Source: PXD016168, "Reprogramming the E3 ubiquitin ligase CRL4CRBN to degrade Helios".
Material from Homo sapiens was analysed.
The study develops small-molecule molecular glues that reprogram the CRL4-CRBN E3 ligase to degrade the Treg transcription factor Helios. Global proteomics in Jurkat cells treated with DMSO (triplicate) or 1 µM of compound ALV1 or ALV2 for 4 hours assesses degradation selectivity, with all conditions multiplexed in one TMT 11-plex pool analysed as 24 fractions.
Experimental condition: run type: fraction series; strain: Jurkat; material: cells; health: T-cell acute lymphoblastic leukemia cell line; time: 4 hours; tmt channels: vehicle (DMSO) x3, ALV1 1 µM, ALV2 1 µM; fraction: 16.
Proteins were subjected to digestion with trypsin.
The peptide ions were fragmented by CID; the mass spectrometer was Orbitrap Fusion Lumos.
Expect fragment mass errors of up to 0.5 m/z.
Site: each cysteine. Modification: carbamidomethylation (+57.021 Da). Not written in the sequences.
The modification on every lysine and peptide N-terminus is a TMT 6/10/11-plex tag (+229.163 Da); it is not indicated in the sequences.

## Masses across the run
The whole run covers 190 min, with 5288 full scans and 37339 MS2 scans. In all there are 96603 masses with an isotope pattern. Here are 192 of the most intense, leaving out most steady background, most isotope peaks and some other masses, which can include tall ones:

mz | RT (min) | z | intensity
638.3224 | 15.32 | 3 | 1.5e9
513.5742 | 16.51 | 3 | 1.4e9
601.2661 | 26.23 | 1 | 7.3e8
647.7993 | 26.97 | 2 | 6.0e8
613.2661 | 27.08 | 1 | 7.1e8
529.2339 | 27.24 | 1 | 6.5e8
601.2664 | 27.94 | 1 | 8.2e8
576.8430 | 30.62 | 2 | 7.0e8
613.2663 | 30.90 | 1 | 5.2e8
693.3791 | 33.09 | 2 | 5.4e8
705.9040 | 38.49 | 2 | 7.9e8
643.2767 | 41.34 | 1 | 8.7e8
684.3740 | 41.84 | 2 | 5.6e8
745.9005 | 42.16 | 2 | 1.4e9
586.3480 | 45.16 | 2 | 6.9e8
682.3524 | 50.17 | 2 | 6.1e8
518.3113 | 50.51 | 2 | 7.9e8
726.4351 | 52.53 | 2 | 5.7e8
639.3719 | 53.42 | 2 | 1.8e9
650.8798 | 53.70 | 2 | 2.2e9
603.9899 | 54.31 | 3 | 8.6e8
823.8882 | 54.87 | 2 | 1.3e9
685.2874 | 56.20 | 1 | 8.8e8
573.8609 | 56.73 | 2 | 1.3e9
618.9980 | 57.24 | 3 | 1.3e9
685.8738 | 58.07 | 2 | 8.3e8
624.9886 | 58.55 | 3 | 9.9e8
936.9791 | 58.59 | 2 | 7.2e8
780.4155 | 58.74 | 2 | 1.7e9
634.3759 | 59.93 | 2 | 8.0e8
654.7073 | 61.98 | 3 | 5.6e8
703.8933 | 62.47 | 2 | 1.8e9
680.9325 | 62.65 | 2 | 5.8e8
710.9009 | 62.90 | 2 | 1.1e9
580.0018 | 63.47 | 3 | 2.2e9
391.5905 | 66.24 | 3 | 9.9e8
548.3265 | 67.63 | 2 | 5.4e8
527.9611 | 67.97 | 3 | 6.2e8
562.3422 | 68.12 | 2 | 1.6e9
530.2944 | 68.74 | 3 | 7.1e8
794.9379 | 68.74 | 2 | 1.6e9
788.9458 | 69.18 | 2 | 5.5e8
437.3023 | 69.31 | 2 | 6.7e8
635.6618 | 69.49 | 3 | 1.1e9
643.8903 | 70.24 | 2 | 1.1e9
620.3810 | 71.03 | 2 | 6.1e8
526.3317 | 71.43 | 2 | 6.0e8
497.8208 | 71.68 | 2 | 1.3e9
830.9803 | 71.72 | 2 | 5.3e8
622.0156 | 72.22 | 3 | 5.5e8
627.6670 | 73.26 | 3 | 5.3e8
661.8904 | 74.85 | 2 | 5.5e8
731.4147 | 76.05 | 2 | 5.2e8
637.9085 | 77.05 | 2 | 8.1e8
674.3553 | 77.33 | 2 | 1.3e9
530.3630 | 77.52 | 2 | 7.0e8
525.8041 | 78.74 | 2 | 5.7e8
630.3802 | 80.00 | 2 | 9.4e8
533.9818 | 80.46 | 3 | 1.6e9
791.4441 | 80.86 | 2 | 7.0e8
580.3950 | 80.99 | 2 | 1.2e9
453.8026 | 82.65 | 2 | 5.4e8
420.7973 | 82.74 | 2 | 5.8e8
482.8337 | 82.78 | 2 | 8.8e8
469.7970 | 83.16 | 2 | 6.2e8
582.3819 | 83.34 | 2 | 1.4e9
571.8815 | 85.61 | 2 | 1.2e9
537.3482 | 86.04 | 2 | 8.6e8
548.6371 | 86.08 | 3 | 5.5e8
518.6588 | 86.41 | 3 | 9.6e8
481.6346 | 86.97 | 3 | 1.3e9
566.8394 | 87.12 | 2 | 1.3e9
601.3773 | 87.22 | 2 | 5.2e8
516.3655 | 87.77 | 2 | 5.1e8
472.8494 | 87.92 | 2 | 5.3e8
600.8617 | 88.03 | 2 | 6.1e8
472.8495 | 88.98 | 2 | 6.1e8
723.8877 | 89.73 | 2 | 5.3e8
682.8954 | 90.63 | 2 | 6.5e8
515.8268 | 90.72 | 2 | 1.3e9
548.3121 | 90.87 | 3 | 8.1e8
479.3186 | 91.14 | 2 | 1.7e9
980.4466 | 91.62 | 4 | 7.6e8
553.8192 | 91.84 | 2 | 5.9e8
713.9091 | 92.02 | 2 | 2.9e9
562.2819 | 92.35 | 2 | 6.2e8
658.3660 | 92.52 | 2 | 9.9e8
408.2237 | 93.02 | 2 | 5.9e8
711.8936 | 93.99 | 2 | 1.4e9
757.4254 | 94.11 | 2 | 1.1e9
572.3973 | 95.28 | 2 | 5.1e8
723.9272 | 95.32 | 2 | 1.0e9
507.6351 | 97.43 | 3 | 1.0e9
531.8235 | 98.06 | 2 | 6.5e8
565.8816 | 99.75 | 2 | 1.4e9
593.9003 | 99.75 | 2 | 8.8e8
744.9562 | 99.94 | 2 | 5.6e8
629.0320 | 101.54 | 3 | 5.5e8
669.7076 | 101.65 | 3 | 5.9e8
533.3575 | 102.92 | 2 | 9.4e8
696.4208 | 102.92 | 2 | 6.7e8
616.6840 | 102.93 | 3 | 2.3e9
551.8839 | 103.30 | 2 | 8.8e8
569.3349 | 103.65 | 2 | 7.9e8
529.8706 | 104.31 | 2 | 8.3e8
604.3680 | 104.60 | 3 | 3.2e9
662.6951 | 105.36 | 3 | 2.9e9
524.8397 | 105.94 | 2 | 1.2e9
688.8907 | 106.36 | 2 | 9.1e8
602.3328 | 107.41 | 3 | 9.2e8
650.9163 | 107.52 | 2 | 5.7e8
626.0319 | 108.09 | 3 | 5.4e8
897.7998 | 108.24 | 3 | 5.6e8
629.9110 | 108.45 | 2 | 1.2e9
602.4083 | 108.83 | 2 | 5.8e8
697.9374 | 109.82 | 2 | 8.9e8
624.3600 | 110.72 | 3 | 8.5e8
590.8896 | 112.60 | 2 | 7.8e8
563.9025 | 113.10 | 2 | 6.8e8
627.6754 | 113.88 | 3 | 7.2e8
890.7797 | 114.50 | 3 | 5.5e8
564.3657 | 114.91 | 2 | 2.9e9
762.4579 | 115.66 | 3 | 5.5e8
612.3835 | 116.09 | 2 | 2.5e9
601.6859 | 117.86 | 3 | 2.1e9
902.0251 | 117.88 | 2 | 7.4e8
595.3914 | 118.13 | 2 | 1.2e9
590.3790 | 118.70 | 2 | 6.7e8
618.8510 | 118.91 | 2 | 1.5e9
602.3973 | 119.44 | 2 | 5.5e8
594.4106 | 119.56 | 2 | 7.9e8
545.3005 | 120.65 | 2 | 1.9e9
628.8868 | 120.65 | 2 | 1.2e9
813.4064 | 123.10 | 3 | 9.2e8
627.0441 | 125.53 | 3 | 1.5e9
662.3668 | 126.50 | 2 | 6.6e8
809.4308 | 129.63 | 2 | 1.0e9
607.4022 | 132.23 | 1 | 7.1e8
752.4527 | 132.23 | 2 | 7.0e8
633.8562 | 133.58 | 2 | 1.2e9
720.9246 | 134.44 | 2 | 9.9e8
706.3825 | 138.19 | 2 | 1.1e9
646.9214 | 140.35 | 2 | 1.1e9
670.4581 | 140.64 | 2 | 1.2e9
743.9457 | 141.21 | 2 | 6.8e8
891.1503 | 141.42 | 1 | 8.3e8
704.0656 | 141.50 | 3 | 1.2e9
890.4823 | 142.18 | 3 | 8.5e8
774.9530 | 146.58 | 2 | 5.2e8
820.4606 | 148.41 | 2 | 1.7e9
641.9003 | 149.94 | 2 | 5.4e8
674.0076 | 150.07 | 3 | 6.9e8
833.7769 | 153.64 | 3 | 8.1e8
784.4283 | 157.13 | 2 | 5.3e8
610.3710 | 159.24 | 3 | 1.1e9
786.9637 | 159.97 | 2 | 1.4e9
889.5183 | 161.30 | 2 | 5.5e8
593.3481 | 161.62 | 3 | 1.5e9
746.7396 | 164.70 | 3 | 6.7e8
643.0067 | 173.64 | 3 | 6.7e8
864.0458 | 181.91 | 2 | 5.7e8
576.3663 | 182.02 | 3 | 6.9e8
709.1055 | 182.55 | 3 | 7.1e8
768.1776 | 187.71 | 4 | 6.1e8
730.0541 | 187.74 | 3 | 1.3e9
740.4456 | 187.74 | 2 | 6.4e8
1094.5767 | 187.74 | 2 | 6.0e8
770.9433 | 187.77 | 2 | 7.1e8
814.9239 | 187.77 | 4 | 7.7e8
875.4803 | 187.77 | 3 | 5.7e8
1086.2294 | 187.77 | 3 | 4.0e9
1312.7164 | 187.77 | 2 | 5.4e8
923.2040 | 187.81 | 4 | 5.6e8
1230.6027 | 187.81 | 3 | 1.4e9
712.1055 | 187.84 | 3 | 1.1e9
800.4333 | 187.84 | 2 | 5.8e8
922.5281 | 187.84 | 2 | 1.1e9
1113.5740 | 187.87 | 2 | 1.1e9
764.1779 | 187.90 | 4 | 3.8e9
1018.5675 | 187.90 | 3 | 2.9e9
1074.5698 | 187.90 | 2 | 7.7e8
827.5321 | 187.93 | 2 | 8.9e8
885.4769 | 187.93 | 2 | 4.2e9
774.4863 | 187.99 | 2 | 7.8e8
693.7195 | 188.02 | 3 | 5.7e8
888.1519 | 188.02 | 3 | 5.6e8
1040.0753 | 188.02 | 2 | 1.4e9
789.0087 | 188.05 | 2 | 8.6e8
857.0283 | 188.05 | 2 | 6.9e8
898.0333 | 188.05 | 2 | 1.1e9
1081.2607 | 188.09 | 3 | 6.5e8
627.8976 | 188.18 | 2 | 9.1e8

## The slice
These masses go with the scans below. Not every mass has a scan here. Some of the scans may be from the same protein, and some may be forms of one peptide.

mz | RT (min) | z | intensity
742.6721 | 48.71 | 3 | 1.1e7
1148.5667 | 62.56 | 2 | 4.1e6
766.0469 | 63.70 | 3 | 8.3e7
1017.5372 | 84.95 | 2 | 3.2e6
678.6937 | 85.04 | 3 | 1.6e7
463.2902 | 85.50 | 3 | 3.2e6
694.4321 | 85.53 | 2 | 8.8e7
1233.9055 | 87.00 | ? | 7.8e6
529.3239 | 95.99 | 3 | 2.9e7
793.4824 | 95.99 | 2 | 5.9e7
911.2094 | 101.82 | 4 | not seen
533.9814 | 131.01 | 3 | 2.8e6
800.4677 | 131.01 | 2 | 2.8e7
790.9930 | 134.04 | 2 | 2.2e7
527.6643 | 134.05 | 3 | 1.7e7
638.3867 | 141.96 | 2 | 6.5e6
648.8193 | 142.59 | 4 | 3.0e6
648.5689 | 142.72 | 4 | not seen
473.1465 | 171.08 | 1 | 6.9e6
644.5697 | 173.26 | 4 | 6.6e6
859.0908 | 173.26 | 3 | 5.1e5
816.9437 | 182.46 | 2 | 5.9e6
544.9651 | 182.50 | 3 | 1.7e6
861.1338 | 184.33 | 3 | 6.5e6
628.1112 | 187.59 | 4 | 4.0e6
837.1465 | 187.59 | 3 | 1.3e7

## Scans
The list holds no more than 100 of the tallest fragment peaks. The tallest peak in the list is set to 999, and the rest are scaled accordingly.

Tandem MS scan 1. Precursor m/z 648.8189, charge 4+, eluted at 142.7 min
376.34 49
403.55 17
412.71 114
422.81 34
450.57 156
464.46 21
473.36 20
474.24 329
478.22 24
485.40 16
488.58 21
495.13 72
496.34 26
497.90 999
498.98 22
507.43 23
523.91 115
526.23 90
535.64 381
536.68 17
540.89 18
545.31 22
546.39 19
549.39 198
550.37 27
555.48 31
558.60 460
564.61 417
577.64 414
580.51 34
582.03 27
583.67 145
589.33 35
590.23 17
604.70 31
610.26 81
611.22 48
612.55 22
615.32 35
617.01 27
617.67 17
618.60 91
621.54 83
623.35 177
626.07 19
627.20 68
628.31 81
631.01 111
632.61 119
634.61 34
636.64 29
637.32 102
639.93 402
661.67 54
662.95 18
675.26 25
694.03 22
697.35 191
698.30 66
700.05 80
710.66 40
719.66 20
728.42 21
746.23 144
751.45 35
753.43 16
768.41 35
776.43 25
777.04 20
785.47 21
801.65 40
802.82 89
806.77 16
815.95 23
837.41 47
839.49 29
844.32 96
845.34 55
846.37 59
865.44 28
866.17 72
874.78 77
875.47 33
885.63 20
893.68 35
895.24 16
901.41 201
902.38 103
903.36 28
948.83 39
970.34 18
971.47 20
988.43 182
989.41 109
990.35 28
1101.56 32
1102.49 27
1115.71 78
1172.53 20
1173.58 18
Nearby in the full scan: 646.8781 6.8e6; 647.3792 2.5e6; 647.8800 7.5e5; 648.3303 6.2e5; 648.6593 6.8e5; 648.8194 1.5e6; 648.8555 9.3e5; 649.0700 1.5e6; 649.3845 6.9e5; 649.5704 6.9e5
Rank 1: GIHGM(ox)FPLHLAALSGFSDCCR isolated at M+1 99%
Source protein: Serine/threonine-protein phosphatase 6 regulatory ankyrin repeat subunit A (ANKRD28, O15084)
Fragment ions:
  610.26 y4
  697.35 y5
  844.32 y6
  901.41 y7
  988.43 y8
  1101.56 y9
  1172.53 y10
  618.60 b9++
  450.57 b10+++
  474.24 b11+++
  746.23 b12++
  497.90 b12+++
  802.82 b13++
  535.64 b13+++
  564.61 b14+++
  583.67 b15+++
  632.61 b16+++
  700.05 b18+++
  698.30 y5 isotope
  845.34 y6 isotope
  902.38 y7 isotope
  989.41 y8 isotope
  1102.49 y9 isotope
  1173.58 y10 isotope

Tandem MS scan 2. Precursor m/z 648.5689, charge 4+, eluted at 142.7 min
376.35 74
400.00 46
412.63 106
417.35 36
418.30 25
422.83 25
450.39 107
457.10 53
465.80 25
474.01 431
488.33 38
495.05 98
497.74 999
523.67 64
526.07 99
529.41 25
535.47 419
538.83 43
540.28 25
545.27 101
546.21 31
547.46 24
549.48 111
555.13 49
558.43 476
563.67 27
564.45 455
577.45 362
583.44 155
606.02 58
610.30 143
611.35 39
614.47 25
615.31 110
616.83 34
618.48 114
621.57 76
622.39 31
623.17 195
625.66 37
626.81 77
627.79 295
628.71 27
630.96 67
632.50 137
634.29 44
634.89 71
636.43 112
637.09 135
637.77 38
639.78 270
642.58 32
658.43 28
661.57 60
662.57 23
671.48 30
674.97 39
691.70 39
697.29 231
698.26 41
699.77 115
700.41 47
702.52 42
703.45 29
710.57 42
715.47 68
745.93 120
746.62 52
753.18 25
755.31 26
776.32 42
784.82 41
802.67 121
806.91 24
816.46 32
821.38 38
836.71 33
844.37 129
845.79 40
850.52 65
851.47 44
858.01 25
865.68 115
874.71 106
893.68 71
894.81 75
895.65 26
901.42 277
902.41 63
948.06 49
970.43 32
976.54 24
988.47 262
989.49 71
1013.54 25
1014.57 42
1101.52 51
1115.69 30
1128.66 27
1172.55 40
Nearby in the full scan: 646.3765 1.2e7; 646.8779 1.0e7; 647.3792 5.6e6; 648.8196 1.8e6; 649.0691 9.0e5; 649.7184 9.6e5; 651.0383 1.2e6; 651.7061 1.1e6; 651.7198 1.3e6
Rank 1: GIHGM(ox)FPLHLAALSGFSDCCR 99%
Source protein: Serine/threonine-protein phosphatase 6 regulatory ankyrin repeat subunit A (ANKRD28, O15084)
Fragment ions:
  610.30 y4
  697.29 y5
  844.37 y6
  901.42 y7
  988.47 y8
  495.05 y8++
  1101.52 y9
  1172.55 y10
  618.48 b9++
  674.97 b10++
  450.39 b10+++
  474.01 b11+++
  745.93 b12++
  497.74 b12+++
  802.67 b13++
  535.47 b13+++
  564.45 b14+++
  874.71 b15++
  583.44 b15+++
  632.50 b16+++
  970.43 y8-H2O
  865.68 b15-H2O++
  611.35 y4 isotope
  698.26 y5 isotope
  902.41 y7 isotope
  989.49 y8 isotope

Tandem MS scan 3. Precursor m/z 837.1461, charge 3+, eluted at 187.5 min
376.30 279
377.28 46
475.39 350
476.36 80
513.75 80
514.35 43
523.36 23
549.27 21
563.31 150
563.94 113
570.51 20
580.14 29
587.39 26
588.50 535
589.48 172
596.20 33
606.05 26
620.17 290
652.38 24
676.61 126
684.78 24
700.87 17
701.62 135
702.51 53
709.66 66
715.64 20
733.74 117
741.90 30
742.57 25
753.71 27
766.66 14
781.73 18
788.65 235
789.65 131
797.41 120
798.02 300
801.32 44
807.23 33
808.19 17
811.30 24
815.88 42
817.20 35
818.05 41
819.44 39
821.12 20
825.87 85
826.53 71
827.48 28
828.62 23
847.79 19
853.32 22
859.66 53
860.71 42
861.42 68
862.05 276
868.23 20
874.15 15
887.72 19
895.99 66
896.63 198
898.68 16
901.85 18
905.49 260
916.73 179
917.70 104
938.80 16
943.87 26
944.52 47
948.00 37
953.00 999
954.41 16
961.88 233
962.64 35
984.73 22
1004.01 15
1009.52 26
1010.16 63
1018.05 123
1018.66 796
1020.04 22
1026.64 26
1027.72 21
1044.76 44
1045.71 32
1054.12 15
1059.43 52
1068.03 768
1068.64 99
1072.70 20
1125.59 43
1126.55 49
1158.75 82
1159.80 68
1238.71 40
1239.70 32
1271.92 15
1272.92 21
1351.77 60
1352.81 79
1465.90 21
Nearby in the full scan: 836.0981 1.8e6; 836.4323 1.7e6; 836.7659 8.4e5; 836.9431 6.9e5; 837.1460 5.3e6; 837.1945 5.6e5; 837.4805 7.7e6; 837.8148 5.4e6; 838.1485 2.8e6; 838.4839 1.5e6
Rank 1: GHVECVDVLINQGASILVK 99%
Source protein: Serine/threonine-protein phosphatase 6 regulatory ankyrin repeat subunit A (ANKRD28, O15084)
Fragment ions:
  376.30 y1
  475.39 y2
  588.50 y3
  701.62 y4
  788.65 y5
  859.66 y6
  916.73 y7
  1044.76 y8
  1158.75 y9
  580.14 y9++
  1271.92 y10
  742.57 y12++
  523.36 b3
  652.38 b4
  1125.59 b8
  563.31 b8++
  1238.71 b9
  620.17 b9++
  1351.77 b10
  676.61 b10++
  1465.90 b11
  797.41 b12++
  825.87 b13++
  961.88 b16++
  1018.05 b17++
  1068.03 b18++
  570.51 y3-H2O
  733.74 b11++ or y12-H2O++
  953.00 b16-H2O++ or b16-NH3++
  377.28 y1 isotope
  476.36 y2 isotope
  589.48 y3 isotope
  702.51 y4 isotope
  789.65 y5 isotope
  917.70 y7 isotope
  1045.71 y8 isotope
  1159.80 y9 isotope
  1239.70 b9 isotope

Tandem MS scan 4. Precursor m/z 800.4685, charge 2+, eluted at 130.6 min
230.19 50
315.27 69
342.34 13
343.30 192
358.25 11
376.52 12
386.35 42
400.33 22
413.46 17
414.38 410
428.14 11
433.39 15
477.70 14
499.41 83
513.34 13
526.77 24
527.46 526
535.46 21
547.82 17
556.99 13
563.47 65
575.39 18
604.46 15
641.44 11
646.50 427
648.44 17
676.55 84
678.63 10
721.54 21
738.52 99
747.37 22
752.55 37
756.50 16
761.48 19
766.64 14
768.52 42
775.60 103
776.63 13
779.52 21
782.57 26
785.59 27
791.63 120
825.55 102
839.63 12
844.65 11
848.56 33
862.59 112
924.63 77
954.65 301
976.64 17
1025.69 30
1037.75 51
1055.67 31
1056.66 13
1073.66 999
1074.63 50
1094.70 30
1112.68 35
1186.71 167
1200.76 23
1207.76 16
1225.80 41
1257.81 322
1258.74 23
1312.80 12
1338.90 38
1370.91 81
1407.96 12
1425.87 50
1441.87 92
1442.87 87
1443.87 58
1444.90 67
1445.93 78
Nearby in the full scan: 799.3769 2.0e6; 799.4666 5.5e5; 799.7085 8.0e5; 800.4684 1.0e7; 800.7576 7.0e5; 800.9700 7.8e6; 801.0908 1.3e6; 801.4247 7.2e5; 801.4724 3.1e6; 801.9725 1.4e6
Rank 1: LALPQSDASLLSR 99%
Source protein: HEAT repeat-containing protein 1 (HEATR1, Q9H583)
Fragment ions:
  646.50 y6
  848.56 y8
  1073.66 y10
  1186.71 y11
  1257.81 y12
  343.30 b1
  414.38 b2
  527.46 b3
  752.55 b5
  839.63 b6
  954.65 b7
  1025.69 b8
  1112.68 b9
  1225.80 b10
  1338.90 b11
  1425.87 b12
  1055.67 y10-H2O
  1094.70 b9-H2O
  1207.76 b10-H2O
  386.35 a2
  499.41 a3
  791.63 precursor-H2O++
  1074.63 y10 isotope
  1258.74 y12 isotope

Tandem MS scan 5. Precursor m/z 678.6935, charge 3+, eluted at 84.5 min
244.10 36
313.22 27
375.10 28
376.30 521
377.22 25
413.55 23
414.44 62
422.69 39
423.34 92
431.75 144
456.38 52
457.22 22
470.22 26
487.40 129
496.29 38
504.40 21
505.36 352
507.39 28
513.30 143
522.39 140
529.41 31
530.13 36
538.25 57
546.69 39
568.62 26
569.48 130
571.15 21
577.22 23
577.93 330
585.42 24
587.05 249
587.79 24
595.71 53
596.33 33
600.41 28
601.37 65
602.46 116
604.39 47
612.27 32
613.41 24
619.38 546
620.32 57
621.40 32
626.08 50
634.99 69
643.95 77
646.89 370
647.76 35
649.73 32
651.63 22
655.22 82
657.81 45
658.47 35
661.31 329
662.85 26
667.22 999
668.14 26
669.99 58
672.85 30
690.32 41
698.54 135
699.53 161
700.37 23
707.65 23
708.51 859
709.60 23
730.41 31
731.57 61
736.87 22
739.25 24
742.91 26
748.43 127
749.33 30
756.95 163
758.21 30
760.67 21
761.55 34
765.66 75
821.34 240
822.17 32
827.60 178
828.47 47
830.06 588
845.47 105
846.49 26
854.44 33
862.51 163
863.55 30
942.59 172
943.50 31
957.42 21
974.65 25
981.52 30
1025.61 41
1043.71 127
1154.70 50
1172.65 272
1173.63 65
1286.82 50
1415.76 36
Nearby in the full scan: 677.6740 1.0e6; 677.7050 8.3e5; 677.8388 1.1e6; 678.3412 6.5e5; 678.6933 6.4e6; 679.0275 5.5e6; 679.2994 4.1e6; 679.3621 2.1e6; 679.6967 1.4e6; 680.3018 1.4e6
Rank 1: LIIEEDTENENEK 99%
Source protein: Nucleosome-remodeling factor subunit BPTF (BPTF, Q12830)
Fragment ions:
  376.30 y1
  505.36 y2
  619.38 y3
  748.43 y4
  862.51 y5
  431.75 y5++
  496.29 y6++
  604.39 y8++
  456.38 b2
  569.48 b3
  698.54 b4
  827.60 b5
  942.59 b6
  1043.71 b7
  522.39 b7++
  1172.65 b8
  587.05 b8++
  1286.82 b9
  1415.76 b10
  708.51 b10++
  830.06 b12++
  601.37 y3-H2O
  602.46 y3-NH3
  730.41 y4-H2O
  845.47 y5-NH3
  1025.61 b7-H2O
  513.30 b7-H2O++
  1154.70 b8-H2O
  577.93 b8-H2O++
  699.53 b10-H2O++
  487.40 y2-H2O or y6-H2O++
  377.22 y1 isotope
  457.22 b2 isotope
  620.32 y3 isotope
  749.33 y4 isotope
  828.47 b5 isotope
  863.55 y5 isotope
  943.50 b6 isotope
  1173.63 b8 isotope

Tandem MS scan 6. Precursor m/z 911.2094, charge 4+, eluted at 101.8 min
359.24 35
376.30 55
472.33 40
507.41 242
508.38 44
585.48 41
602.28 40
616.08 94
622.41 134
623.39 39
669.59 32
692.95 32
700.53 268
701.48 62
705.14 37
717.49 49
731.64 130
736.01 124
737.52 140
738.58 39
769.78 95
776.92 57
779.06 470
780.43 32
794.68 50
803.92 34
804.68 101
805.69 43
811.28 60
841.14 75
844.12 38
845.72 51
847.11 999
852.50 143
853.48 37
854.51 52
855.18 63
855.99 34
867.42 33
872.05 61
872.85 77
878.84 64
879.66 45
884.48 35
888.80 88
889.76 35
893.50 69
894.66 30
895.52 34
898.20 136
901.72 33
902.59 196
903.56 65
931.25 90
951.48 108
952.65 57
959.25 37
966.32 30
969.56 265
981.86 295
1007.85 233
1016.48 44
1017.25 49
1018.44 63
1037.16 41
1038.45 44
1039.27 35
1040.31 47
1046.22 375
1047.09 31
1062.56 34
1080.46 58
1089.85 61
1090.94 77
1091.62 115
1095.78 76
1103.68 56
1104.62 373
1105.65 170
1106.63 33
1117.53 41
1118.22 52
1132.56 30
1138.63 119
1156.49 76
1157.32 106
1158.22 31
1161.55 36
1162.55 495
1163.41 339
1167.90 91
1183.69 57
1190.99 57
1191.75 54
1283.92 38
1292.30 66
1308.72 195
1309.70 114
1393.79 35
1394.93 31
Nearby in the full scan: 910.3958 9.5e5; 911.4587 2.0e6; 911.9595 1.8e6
Rank 1: ELLDSDSDKPCKEEPMEVDDDMK 99%
Source protein: Nucleosome-remodeling factor subunit BPTF (BPTF, Q12830)
Fragment ions:
  376.30 y1
  507.41 y2
  622.41 y3
  737.52 y4
  852.50 y5
  951.48 y6
  1308.72 y9
  847.11 y15+++
  981.86 y19+++
  359.24 b1
  472.33 b2
  585.48 b3
  700.53 b4
  902.59 b6
  1104.62 b8
  731.64 b9++
  736.01 b13+++
  1167.90 b14++
  779.06 b14+++
  898.20 b17+++
  931.25 b18+++
  969.56 b19+++
  1007.85 b20+++
  1046.22 b21+++
  1062.56 y7-H2O
  508.38 y2 isotope
  623.39 y3 isotope
  701.48 b4 isotope
  738.58 y4 isotope
  853.48 y5 isotope
  903.56 b6 isotope
  952.65 y6 isotope
  1105.65 b8 isotope
  1309.70 y9 isotope

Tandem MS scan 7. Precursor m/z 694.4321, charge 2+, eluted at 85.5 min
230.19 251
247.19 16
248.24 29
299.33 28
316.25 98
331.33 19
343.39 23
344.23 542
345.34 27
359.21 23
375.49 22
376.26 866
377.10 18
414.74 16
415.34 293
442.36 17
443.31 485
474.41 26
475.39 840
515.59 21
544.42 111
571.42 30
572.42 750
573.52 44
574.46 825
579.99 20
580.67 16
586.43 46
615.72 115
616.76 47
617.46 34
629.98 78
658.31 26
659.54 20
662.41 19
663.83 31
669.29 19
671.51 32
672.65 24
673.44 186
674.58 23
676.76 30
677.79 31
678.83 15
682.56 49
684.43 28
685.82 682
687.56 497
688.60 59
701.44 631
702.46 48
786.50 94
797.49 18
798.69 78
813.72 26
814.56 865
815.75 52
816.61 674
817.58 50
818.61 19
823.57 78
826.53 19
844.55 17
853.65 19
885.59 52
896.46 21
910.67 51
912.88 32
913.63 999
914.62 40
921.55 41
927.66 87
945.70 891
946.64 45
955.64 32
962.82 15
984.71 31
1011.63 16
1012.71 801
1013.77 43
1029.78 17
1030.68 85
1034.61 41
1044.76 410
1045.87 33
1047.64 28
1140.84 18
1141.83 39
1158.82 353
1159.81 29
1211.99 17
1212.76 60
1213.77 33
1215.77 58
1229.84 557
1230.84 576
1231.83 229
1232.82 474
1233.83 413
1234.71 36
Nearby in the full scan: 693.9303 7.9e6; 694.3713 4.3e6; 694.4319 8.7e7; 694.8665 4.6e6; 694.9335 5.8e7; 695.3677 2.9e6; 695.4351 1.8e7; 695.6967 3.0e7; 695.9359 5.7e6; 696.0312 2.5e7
Rank 1: NVEEIVVK 99%
Source protein: HEAT repeat-containing protein 1 (HEATR1, Q9H583) (or a close relative)
Fragment ions:
  376.26 y1
  475.39 y2
  574.46 y3
  687.56 y4
  816.61 y5
  945.70 y6
  1044.76 y7
  344.23 b1
  443.31 b2
  572.42 b3
  701.44 b4
  814.56 b5
  913.63 b6
  1012.71 b7
  798.69 y5-H2O
  927.66 y6-H2O
  684.43 b4-NH3
  316.25 a1
  415.34 a2
  544.42 a3
  673.44 a4
  786.50 a5
  885.59 a6
  685.82 precursor-H2O++
  377.10 y1 isotope
  573.52 b3 isotope
  688.60 y4 isotope
  702.46 b4 isotope
  815.75 b5 isotope
  817.58 y5 isotope
  914.62 b6 isotope
  946.64 y6 isotope
  1013.77 b7 isotope
  1045.87 y7 isotope

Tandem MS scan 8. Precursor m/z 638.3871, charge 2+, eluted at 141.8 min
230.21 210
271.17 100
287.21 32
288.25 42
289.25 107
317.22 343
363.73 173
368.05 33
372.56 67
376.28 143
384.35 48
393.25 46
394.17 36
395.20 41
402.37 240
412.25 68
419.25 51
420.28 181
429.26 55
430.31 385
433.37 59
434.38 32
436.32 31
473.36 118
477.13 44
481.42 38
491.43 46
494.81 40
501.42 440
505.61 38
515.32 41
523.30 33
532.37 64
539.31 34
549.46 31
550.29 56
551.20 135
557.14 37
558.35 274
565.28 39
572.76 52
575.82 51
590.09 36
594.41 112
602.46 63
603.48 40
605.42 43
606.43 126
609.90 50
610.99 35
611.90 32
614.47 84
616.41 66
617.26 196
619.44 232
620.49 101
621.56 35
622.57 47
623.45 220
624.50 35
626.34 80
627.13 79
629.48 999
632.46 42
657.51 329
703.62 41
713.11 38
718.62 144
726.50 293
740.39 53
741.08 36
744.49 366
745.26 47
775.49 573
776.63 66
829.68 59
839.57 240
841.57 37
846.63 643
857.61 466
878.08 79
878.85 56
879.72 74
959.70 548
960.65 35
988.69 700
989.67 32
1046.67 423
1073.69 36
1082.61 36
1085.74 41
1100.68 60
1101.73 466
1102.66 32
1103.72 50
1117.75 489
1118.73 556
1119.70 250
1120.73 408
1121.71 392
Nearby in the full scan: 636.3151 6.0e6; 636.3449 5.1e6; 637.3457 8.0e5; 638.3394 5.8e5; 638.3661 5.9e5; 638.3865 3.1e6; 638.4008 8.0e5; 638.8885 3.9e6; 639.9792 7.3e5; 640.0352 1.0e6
Rank 1: SLAGVSLMLR 99%
Source protein: Nucleosome-remodeling factor subunit BPTF (BPTF, Q12830)
Fragment ions:
  288.25 y2
  419.25 y3
  532.37 y4
  619.44 y5
  718.62 y6
  775.49 y7
  846.63 y8
  959.70 y9
  317.22 b1
  430.31 b2
  501.42 b3
  558.35 b4
  657.51 b5
  744.49 b6
  857.61 b7
  988.69 b8
  1101.73 b9
  271.17 y2-NH3
  726.50 b6-H2O
  839.57 b7-H2O
  289.25 a1
  402.37 a2
  473.36 a3
  1073.69 a9
  629.48 precursor-H2O++
  620.49 y5 isotope
  776.63 y7 isotope
  989.67 b8 isotope
  1102.66 b9 isotope

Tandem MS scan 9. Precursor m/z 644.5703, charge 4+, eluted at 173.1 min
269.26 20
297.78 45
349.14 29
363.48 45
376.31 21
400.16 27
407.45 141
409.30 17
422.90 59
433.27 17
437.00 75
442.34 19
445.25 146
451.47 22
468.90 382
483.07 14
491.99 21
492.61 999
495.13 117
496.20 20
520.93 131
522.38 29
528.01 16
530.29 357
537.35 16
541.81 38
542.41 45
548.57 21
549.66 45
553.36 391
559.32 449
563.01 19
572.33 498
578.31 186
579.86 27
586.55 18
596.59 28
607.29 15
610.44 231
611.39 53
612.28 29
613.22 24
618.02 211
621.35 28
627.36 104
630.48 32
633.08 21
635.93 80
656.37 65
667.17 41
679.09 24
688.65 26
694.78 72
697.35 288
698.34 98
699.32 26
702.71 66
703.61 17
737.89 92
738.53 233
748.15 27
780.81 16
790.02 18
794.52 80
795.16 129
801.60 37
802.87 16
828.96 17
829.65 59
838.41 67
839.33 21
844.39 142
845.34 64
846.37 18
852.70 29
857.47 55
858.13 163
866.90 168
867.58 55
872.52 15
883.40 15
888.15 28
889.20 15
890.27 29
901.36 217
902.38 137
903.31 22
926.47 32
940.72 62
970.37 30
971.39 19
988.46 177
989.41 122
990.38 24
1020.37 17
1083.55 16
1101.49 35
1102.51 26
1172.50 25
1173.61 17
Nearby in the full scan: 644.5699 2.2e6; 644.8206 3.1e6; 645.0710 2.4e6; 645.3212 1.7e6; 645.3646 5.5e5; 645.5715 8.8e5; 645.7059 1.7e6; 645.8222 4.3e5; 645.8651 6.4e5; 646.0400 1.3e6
Against scan 2, the neutral mass is about 15.99 Da lighter. Shared peaks include that scan's y5, y6, y7, y8, y9 and y10. Shifted by that mass, divided by the ion's charge: scan 2's b10+++ to 445.25, b11+++ to 468.90, b12++ to 737.89, b12+++ to 492.61, b13++ to 794.52.
Rank 1: GIHGMFPLHLAALSGFSDCCR 99%
Source protein: Serine/threonine-protein phosphatase 6 regulatory ankyrin repeat subunit A (ANKRD28, O15084)
Fragment ions:
  697.35 y5
  844.39 y6
  901.36 y7
  988.46 y8
  1101.49 y9
  1172.50 y10
  618.02 y16+++
  297.78 b4++
  445.25 b10+++
  468.90 b11+++
  737.89 b12++
  492.61 b12+++
  794.52 b13++
  530.29 b13+++
  559.32 b14+++
  866.90 b15++
  627.36 b16+++
  495.13 y3 or y8++
  610.44 b9++ or y4
  698.34 y5 isotope
  845.34 y6 isotope
  902.38 y7 isotope
  989.41 y8 isotope
  1102.51 y9 isotope
  1173.61 y10 isotope

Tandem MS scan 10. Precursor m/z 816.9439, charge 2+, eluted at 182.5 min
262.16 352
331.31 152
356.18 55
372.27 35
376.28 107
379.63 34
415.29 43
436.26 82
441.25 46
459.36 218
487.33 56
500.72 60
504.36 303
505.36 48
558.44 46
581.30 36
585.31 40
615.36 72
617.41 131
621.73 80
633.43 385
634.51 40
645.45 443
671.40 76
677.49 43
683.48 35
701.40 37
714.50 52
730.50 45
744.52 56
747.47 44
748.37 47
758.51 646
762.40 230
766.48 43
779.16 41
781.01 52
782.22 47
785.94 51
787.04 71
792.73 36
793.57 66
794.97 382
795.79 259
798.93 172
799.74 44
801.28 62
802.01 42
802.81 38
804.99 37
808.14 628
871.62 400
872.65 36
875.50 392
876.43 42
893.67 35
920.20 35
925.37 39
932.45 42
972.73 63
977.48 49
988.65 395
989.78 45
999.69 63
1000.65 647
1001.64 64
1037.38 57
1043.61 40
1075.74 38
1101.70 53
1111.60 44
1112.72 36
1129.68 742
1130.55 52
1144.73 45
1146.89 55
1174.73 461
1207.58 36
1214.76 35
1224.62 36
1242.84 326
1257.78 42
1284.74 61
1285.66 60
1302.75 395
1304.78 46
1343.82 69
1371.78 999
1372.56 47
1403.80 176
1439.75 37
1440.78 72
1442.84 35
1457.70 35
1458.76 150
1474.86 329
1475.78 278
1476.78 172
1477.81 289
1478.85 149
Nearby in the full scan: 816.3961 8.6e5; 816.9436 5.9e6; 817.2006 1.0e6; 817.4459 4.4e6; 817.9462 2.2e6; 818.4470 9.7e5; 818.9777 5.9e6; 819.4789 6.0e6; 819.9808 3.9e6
Rank 1: TQWILEEIESR 99%
Source protein: Intron Large complex component GCFC2 (GCFC2, P16383)
Fragment ions:
  262.16 y2
  504.36 y4
  633.43 y5
  762.40 y6
  875.50 y7
  988.65 y8
  1174.73 y9
  1302.75 y10
  331.31 b1
  459.36 b2
  645.45 b3
  758.51 b4
  871.62 b5
  1000.65 b6
  1129.68 b7
  1242.84 b8
  1371.78 b9
  1458.76 b10
  487.33 y4-NH3
  615.36 y5-H2O
  744.52 y6-H2O
  1284.74 y10-H2O
  441.25 b2-H2O
  1111.60 b7-H2O
  1440.78 b10-H2O
  617.41 a3
  730.50 a4
  1101.70 a7
  1214.76 a8
  1343.82 a9
  808.14 precursor-H2O++
  505.36 y4 isotope
  634.51 y5 isotope
  872.65 b5 isotope
  876.43 y7 isotope
  989.78 y8 isotope
  1001.64 b6 isotope
  1130.55 b7 isotope

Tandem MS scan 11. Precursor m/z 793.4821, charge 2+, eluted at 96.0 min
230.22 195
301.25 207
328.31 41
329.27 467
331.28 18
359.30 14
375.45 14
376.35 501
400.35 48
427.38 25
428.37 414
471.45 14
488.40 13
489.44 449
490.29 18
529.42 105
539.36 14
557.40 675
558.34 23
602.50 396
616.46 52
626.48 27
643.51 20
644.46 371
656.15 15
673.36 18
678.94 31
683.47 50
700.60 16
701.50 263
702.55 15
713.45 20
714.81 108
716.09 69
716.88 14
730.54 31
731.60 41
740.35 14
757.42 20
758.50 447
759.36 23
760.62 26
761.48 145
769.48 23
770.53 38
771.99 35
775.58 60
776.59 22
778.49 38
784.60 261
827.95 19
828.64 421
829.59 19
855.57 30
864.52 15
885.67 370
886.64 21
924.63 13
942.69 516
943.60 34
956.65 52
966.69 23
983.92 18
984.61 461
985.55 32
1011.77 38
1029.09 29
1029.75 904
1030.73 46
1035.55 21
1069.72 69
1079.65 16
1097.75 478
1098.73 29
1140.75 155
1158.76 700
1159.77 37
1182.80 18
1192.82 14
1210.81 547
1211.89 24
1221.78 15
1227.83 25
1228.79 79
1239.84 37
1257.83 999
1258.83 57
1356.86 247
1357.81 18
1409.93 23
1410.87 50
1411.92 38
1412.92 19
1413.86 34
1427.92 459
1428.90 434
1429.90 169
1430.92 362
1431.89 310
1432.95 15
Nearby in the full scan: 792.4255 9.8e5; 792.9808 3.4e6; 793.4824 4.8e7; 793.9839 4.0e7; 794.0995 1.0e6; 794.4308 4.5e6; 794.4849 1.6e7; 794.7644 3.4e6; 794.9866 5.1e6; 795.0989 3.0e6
Rank 1: VVESGGPEILK 99%
Source protein: HEAT repeat-containing protein 1 (HEATR1, Q9H583)
Fragment ions:
  376.35 y1
  489.44 y2
  602.50 y3
  731.60 y4
  828.64 y5
  885.67 y6
  942.69 y7
  1029.75 y8
  1158.76 y9
  1257.83 y10
  329.27 b1
  428.37 b2
  557.40 b3
  644.46 b4
  701.50 b5
  758.50 b6
  855.57 b7
  984.61 b8
  1097.75 b9
  1210.81 b10
  1011.77 y8-H2O
  1140.75 y9-H2O
  1239.84 y10-H2O
  626.48 b4-H2O
  683.47 b5-H2O
  966.69 b8-H2O
  1079.65 b9-H2O
  301.25 a1
  400.35 a2
  529.42 a3
  616.46 a4
  730.54 a6
  956.65 a8
  1069.72 a9
  784.60 precursor-H2O++
  490.29 y2 isotope
  558.34 b3 isotope
  702.55 b5 isotope
  759.36 b6 isotope
  829.59 y5 isotope
  886.64 y6 isotope
  943.60 y7 isotope
  985.55 b8 isotope
  1030.73 y8 isotope
  1098.73 b9 isotope
  1159.77 y9 isotope
  1211.89 b10 isotope
  1258.83 y10 isotope

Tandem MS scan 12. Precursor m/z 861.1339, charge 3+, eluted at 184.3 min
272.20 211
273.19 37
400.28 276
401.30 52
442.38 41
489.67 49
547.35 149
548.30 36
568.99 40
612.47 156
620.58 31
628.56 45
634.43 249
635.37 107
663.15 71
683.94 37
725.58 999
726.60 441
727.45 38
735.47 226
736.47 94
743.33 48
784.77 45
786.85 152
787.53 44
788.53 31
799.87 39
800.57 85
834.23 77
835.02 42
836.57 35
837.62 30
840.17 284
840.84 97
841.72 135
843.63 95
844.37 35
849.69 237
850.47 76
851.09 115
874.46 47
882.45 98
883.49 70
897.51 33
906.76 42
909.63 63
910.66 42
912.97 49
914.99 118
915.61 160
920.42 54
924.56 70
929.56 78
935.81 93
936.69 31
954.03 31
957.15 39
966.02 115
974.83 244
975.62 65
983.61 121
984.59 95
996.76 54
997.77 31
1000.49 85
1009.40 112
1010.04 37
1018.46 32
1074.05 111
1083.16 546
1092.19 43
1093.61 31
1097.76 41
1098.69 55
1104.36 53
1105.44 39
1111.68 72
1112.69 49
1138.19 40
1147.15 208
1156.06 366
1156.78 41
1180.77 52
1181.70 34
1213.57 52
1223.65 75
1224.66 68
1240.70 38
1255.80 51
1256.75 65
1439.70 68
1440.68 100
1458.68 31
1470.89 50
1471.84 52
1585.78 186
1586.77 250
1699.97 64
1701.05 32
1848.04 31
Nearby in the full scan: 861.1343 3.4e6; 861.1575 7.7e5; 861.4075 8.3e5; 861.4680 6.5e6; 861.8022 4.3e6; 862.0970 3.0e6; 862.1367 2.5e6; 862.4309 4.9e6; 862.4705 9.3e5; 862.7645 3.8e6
Rank 1: VLGIIPSSTGTSQQTFTSFQPR 99%
Source protein: Nucleosome-remodeling factor subunit BPTF (BPTF, Q12830)
Fragment ions:
  272.20 y2
  400.28 y3
  547.35 y4
  634.43 y5
  735.47 y6
  882.45 y7
  983.61 y8
  1111.68 y9
  1585.78 y14
  442.38 b2
  612.47 b4
  725.58 b5
  909.63 b7
  996.76 b8
  1097.76 b9
  1255.80 b11
  628.56 b11++
  1470.89 b13
  1699.97 b15
  974.83 b17++
  1156.06 b20++
  1093.61 y9-H2O
  841.72 b15-H2O++
  914.99 b16-H2O++
  401.30 y3 isotope
  548.30 y4 isotope
  635.37 y5 isotope
  726.60 b5 isotope
  736.47 y6 isotope
  883.49 y7 isotope
  910.66 b7 isotope
  984.59 y8 isotope
  997.77 b8 isotope
  1112.69 y9 isotope
  1471.84 b13 isotope
  1701.05 b15 isotope

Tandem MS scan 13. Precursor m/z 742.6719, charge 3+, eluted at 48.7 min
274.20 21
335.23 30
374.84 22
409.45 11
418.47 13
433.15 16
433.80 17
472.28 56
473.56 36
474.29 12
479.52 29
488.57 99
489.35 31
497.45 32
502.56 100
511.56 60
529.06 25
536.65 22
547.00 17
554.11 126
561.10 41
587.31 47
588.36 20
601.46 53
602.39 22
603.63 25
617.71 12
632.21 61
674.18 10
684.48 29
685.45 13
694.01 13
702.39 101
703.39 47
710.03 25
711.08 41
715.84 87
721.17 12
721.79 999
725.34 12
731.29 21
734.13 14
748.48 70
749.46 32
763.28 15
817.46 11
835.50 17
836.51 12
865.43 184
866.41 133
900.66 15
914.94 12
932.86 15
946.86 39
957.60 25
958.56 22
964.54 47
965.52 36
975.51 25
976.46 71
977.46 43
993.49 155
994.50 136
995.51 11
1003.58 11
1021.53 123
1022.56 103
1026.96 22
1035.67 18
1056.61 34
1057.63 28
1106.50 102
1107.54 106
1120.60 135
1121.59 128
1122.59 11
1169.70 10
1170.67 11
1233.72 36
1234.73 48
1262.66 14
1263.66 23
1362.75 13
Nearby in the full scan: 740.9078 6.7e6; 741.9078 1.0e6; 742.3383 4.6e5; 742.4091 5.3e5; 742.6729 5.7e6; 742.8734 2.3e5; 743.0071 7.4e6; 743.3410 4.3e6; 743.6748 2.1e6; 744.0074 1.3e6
Rank 1: EELM(ox)SEGVIQYDDHCR 99%
Source protein: Nucleosome-remodeling factor subunit BPTF (BPTF, Q12830)
Fragment ions:
  335.23 y2
  472.28 y3
  587.31 y4
  702.39 y5
  865.43 y6
  993.49 y7
  497.45 y7++
  1106.50 y8
  554.11 y8++
  1262.66 y10
  601.46 b3
  748.48 b4
  964.54 b6
  1021.53 b7
  1120.60 b8
  561.10 b8++
  1233.72 b9
  975.51 y7-H2O
  976.46 y7-NH3
  588.36 y4 isotope
  602.39 b3 isotope
  703.39 y5 isotope
  749.46 b4 isotope
  965.52 b6 isotope
  977.46 y7-NH3 isotope

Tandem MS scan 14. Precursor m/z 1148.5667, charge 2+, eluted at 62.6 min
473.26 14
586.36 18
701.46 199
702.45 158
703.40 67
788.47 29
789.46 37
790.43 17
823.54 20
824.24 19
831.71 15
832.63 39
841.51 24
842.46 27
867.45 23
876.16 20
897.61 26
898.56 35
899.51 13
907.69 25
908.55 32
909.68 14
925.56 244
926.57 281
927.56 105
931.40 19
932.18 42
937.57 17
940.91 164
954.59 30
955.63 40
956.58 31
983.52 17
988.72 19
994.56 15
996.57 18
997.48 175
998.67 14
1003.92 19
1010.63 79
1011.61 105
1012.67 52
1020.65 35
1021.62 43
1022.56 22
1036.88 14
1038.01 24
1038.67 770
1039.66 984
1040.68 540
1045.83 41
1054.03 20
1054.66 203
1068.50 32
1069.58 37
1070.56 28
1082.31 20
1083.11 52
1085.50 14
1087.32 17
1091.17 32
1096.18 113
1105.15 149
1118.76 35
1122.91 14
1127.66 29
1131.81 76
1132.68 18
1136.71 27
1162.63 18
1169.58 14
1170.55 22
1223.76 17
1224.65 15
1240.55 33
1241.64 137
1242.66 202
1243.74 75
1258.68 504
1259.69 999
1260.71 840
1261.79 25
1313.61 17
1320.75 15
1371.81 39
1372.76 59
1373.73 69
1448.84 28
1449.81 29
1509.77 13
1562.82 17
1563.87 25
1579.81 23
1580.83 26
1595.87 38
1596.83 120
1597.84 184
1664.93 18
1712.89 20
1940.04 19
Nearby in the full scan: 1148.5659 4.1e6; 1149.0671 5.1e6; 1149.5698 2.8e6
Rank 1: ENLDSHLPPSQNTSELNTA 90%
Source protein: Cyclin-dependent kinase 6 (CDK6, Q00534)
Fragment ions:
  1258.68 y12
  1371.81 y13
  1595.87 y15
  701.46 b4
  788.47 b5
  925.56 b6
  1038.67 b7
  1240.55 y12-H2O
  1241.64 y12-NH3
  907.69 b6-H2O
  908.55 b6-NH3
  1020.65 b7-H2O
  1021.62 b7-NH3
  1118.76 b8-NH3
  897.61 a6
  1010.63 a7
  909.68 b6-NH3 isotope
  1022.56 b7-NH3 isotope

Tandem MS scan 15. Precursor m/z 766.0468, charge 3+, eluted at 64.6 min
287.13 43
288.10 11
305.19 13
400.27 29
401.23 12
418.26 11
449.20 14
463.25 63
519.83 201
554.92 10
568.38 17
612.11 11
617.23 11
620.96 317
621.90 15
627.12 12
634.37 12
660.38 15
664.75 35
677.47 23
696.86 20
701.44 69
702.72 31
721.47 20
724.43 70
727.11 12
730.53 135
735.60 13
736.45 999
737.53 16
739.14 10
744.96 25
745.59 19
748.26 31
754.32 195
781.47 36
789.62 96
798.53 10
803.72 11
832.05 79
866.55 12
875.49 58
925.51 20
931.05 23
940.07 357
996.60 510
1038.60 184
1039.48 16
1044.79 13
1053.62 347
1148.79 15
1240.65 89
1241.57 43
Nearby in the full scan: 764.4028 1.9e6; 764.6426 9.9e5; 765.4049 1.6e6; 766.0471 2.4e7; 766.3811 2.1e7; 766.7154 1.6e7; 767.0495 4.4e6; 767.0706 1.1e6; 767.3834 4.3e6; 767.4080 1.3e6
Rank 1: ENLDSHLPPSQNTSELNTA 99%
Source protein: Cyclin-dependent kinase 6 (CDK6, Q00534)
Fragment ions:
  701.44 b4
  463.25 b6++
  1038.60 b7
  519.83 b7++
  724.43 b11++
  781.47 b12++
  832.05 b13++
  875.49 b14++
  940.07 b15++
  996.60 b16++
  1053.62 b17++
  287.13 y3-H2O
  400.27 y4-H2O
  1240.65 y12-H2O
  677.47 y13-H2O++
  789.62 y15-H2O++
  931.05 b15-H2O++
  1039.48 b7 isotope

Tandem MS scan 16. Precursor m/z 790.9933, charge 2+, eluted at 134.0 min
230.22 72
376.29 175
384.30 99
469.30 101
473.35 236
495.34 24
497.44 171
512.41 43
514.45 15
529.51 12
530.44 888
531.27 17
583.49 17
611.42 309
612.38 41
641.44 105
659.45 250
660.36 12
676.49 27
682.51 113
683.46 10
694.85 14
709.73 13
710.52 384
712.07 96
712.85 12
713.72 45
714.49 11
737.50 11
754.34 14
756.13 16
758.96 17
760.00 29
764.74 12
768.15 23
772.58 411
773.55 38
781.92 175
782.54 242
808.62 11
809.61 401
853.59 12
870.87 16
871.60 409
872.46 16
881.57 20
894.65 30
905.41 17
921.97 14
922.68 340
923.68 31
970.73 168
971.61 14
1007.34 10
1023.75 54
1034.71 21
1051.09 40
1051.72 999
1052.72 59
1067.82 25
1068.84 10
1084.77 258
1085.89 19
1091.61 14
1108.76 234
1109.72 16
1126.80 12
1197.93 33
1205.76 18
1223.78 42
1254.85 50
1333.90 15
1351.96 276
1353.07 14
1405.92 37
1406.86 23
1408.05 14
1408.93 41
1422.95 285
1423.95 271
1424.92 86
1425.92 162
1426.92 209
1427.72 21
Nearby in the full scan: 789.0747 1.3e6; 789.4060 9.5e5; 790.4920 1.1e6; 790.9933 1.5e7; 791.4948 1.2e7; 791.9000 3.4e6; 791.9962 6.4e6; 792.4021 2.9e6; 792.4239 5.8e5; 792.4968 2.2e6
Rank 1: PGLNVVLEGPK 99%
Source protein: Probable rRNA-processing protein EBP2 (EBNA1BP2, Q99848)
Fragment ions:
  376.29 y1
  473.35 y2
  530.44 y3
  659.45 y4
  772.58 y5
  871.60 y6
  970.73 y7
  1084.77 y8
  1197.93 y9
  1254.85 y10
  384.30 b2
  497.44 b3
  611.42 b4
  710.52 b5
  809.61 b6
  922.68 b7
  1051.72 b8
  1108.76 b9
  1205.76 b10
  512.41 y3-H2O
  641.44 y4-H2O
  1067.82 y8-NH3
  1034.71 b8-NH3
  469.30 a3
  682.51 a5
  894.65 a7
  1023.75 a8
  781.92 precursor-H2O++
  531.27 y3 isotope
  612.38 b4 isotope
  660.36 y4 isotope
  773.55 y5 isotope
  872.46 y6 isotope
  923.68 b7 isotope
  971.61 y7 isotope
  1052.72 b8 isotope
  1068.84 y8-NH3 isotope
  1085.89 y8 isotope
  1109.72 b9 isotope

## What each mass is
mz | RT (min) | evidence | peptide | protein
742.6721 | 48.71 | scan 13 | EELM(ox)SEGVIQYDDHCR | BPTF
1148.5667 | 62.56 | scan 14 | ENLDSHLPPSQNTSELNTA | CDK6
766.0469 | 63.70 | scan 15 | ENLDSHLPPSQNTSELNTA | CDK6
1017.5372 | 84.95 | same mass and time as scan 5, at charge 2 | LIIEEDTENENEK | BPTF
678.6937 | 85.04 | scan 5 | LIIEEDTENENEK | BPTF
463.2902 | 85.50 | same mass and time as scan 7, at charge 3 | NVEEIVVK | HEATR1 (or a close relative)
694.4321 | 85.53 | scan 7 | NVEEIVVK | HEATR1 (or a close relative)
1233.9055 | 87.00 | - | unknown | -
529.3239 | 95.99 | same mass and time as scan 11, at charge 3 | VVESGGPEILK | HEATR1
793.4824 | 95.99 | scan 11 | VVESGGPEILK | HEATR1
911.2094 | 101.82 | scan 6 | ELLDSDSDKPCKEEPMEVDDDMK | BPTF
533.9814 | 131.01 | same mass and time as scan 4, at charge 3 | LALPQSDASLLSR | HEATR1
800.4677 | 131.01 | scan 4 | LALPQSDASLLSR | HEATR1
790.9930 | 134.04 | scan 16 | PGLNVVLEGPK | EBNA1BP2
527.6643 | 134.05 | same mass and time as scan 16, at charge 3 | PGLNVVLEGPK | EBNA1BP2
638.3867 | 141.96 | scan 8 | SLAGVSLMLR | BPTF
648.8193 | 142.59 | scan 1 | GIHGM(ox)FPLHLAALSGFSDCCR isolated at M+1 | ANKRD28
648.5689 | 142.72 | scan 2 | GIHGM(ox)FPLHLAALSGFSDCCR | ANKRD28
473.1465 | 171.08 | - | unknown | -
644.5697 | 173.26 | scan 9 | GIHGMFPLHLAALSGFSDCCR | ANKRD28
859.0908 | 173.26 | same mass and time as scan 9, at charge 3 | GIHGMFPLHLAALSGFSDCCR | ANKRD28
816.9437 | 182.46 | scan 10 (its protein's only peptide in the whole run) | TQWILEEIESR | GCFC2 (rests on one peptide)
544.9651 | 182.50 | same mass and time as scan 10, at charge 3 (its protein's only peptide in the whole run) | TQWILEEIESR | GCFC2 (rests on one peptide)
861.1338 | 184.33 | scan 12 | VLGIIPSSTGTSQQTFTSFQPR | BPTF
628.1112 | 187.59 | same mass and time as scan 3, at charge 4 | GHVECVDVLINQGASILVK | ANKRD28
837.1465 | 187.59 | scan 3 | GHVECVDVLINQGASILVK | ANKRD28

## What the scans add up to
- Scans 1, 2, 3 and 9: 2 peptides of Serine/threonine-protein phosphatase 6 regulatory ankyrin repeat subunit A (ANKRD28, O15084). These scans cover residues 369-389 and 594-612 of its 1053 residues.
- Scans 4, 7 and 11: 3 peptides of HEAT repeat-containing protein 1 (HEATR1, Q9H583). These scans cover residues 11-23, 1371-1378 and 1534-1544 of its 2144 residues. 1 of the peptides could also come from a close relative.
- Scans 5, 6, 8, 12 and 13: 5 peptides of Nucleosome-remodeling factor subunit BPTF (BPTF, Q12830). These scans cover residues 379-394, 477-489, 1127-1149, 1902-1911 and 2134-2155 of its 3046 residues.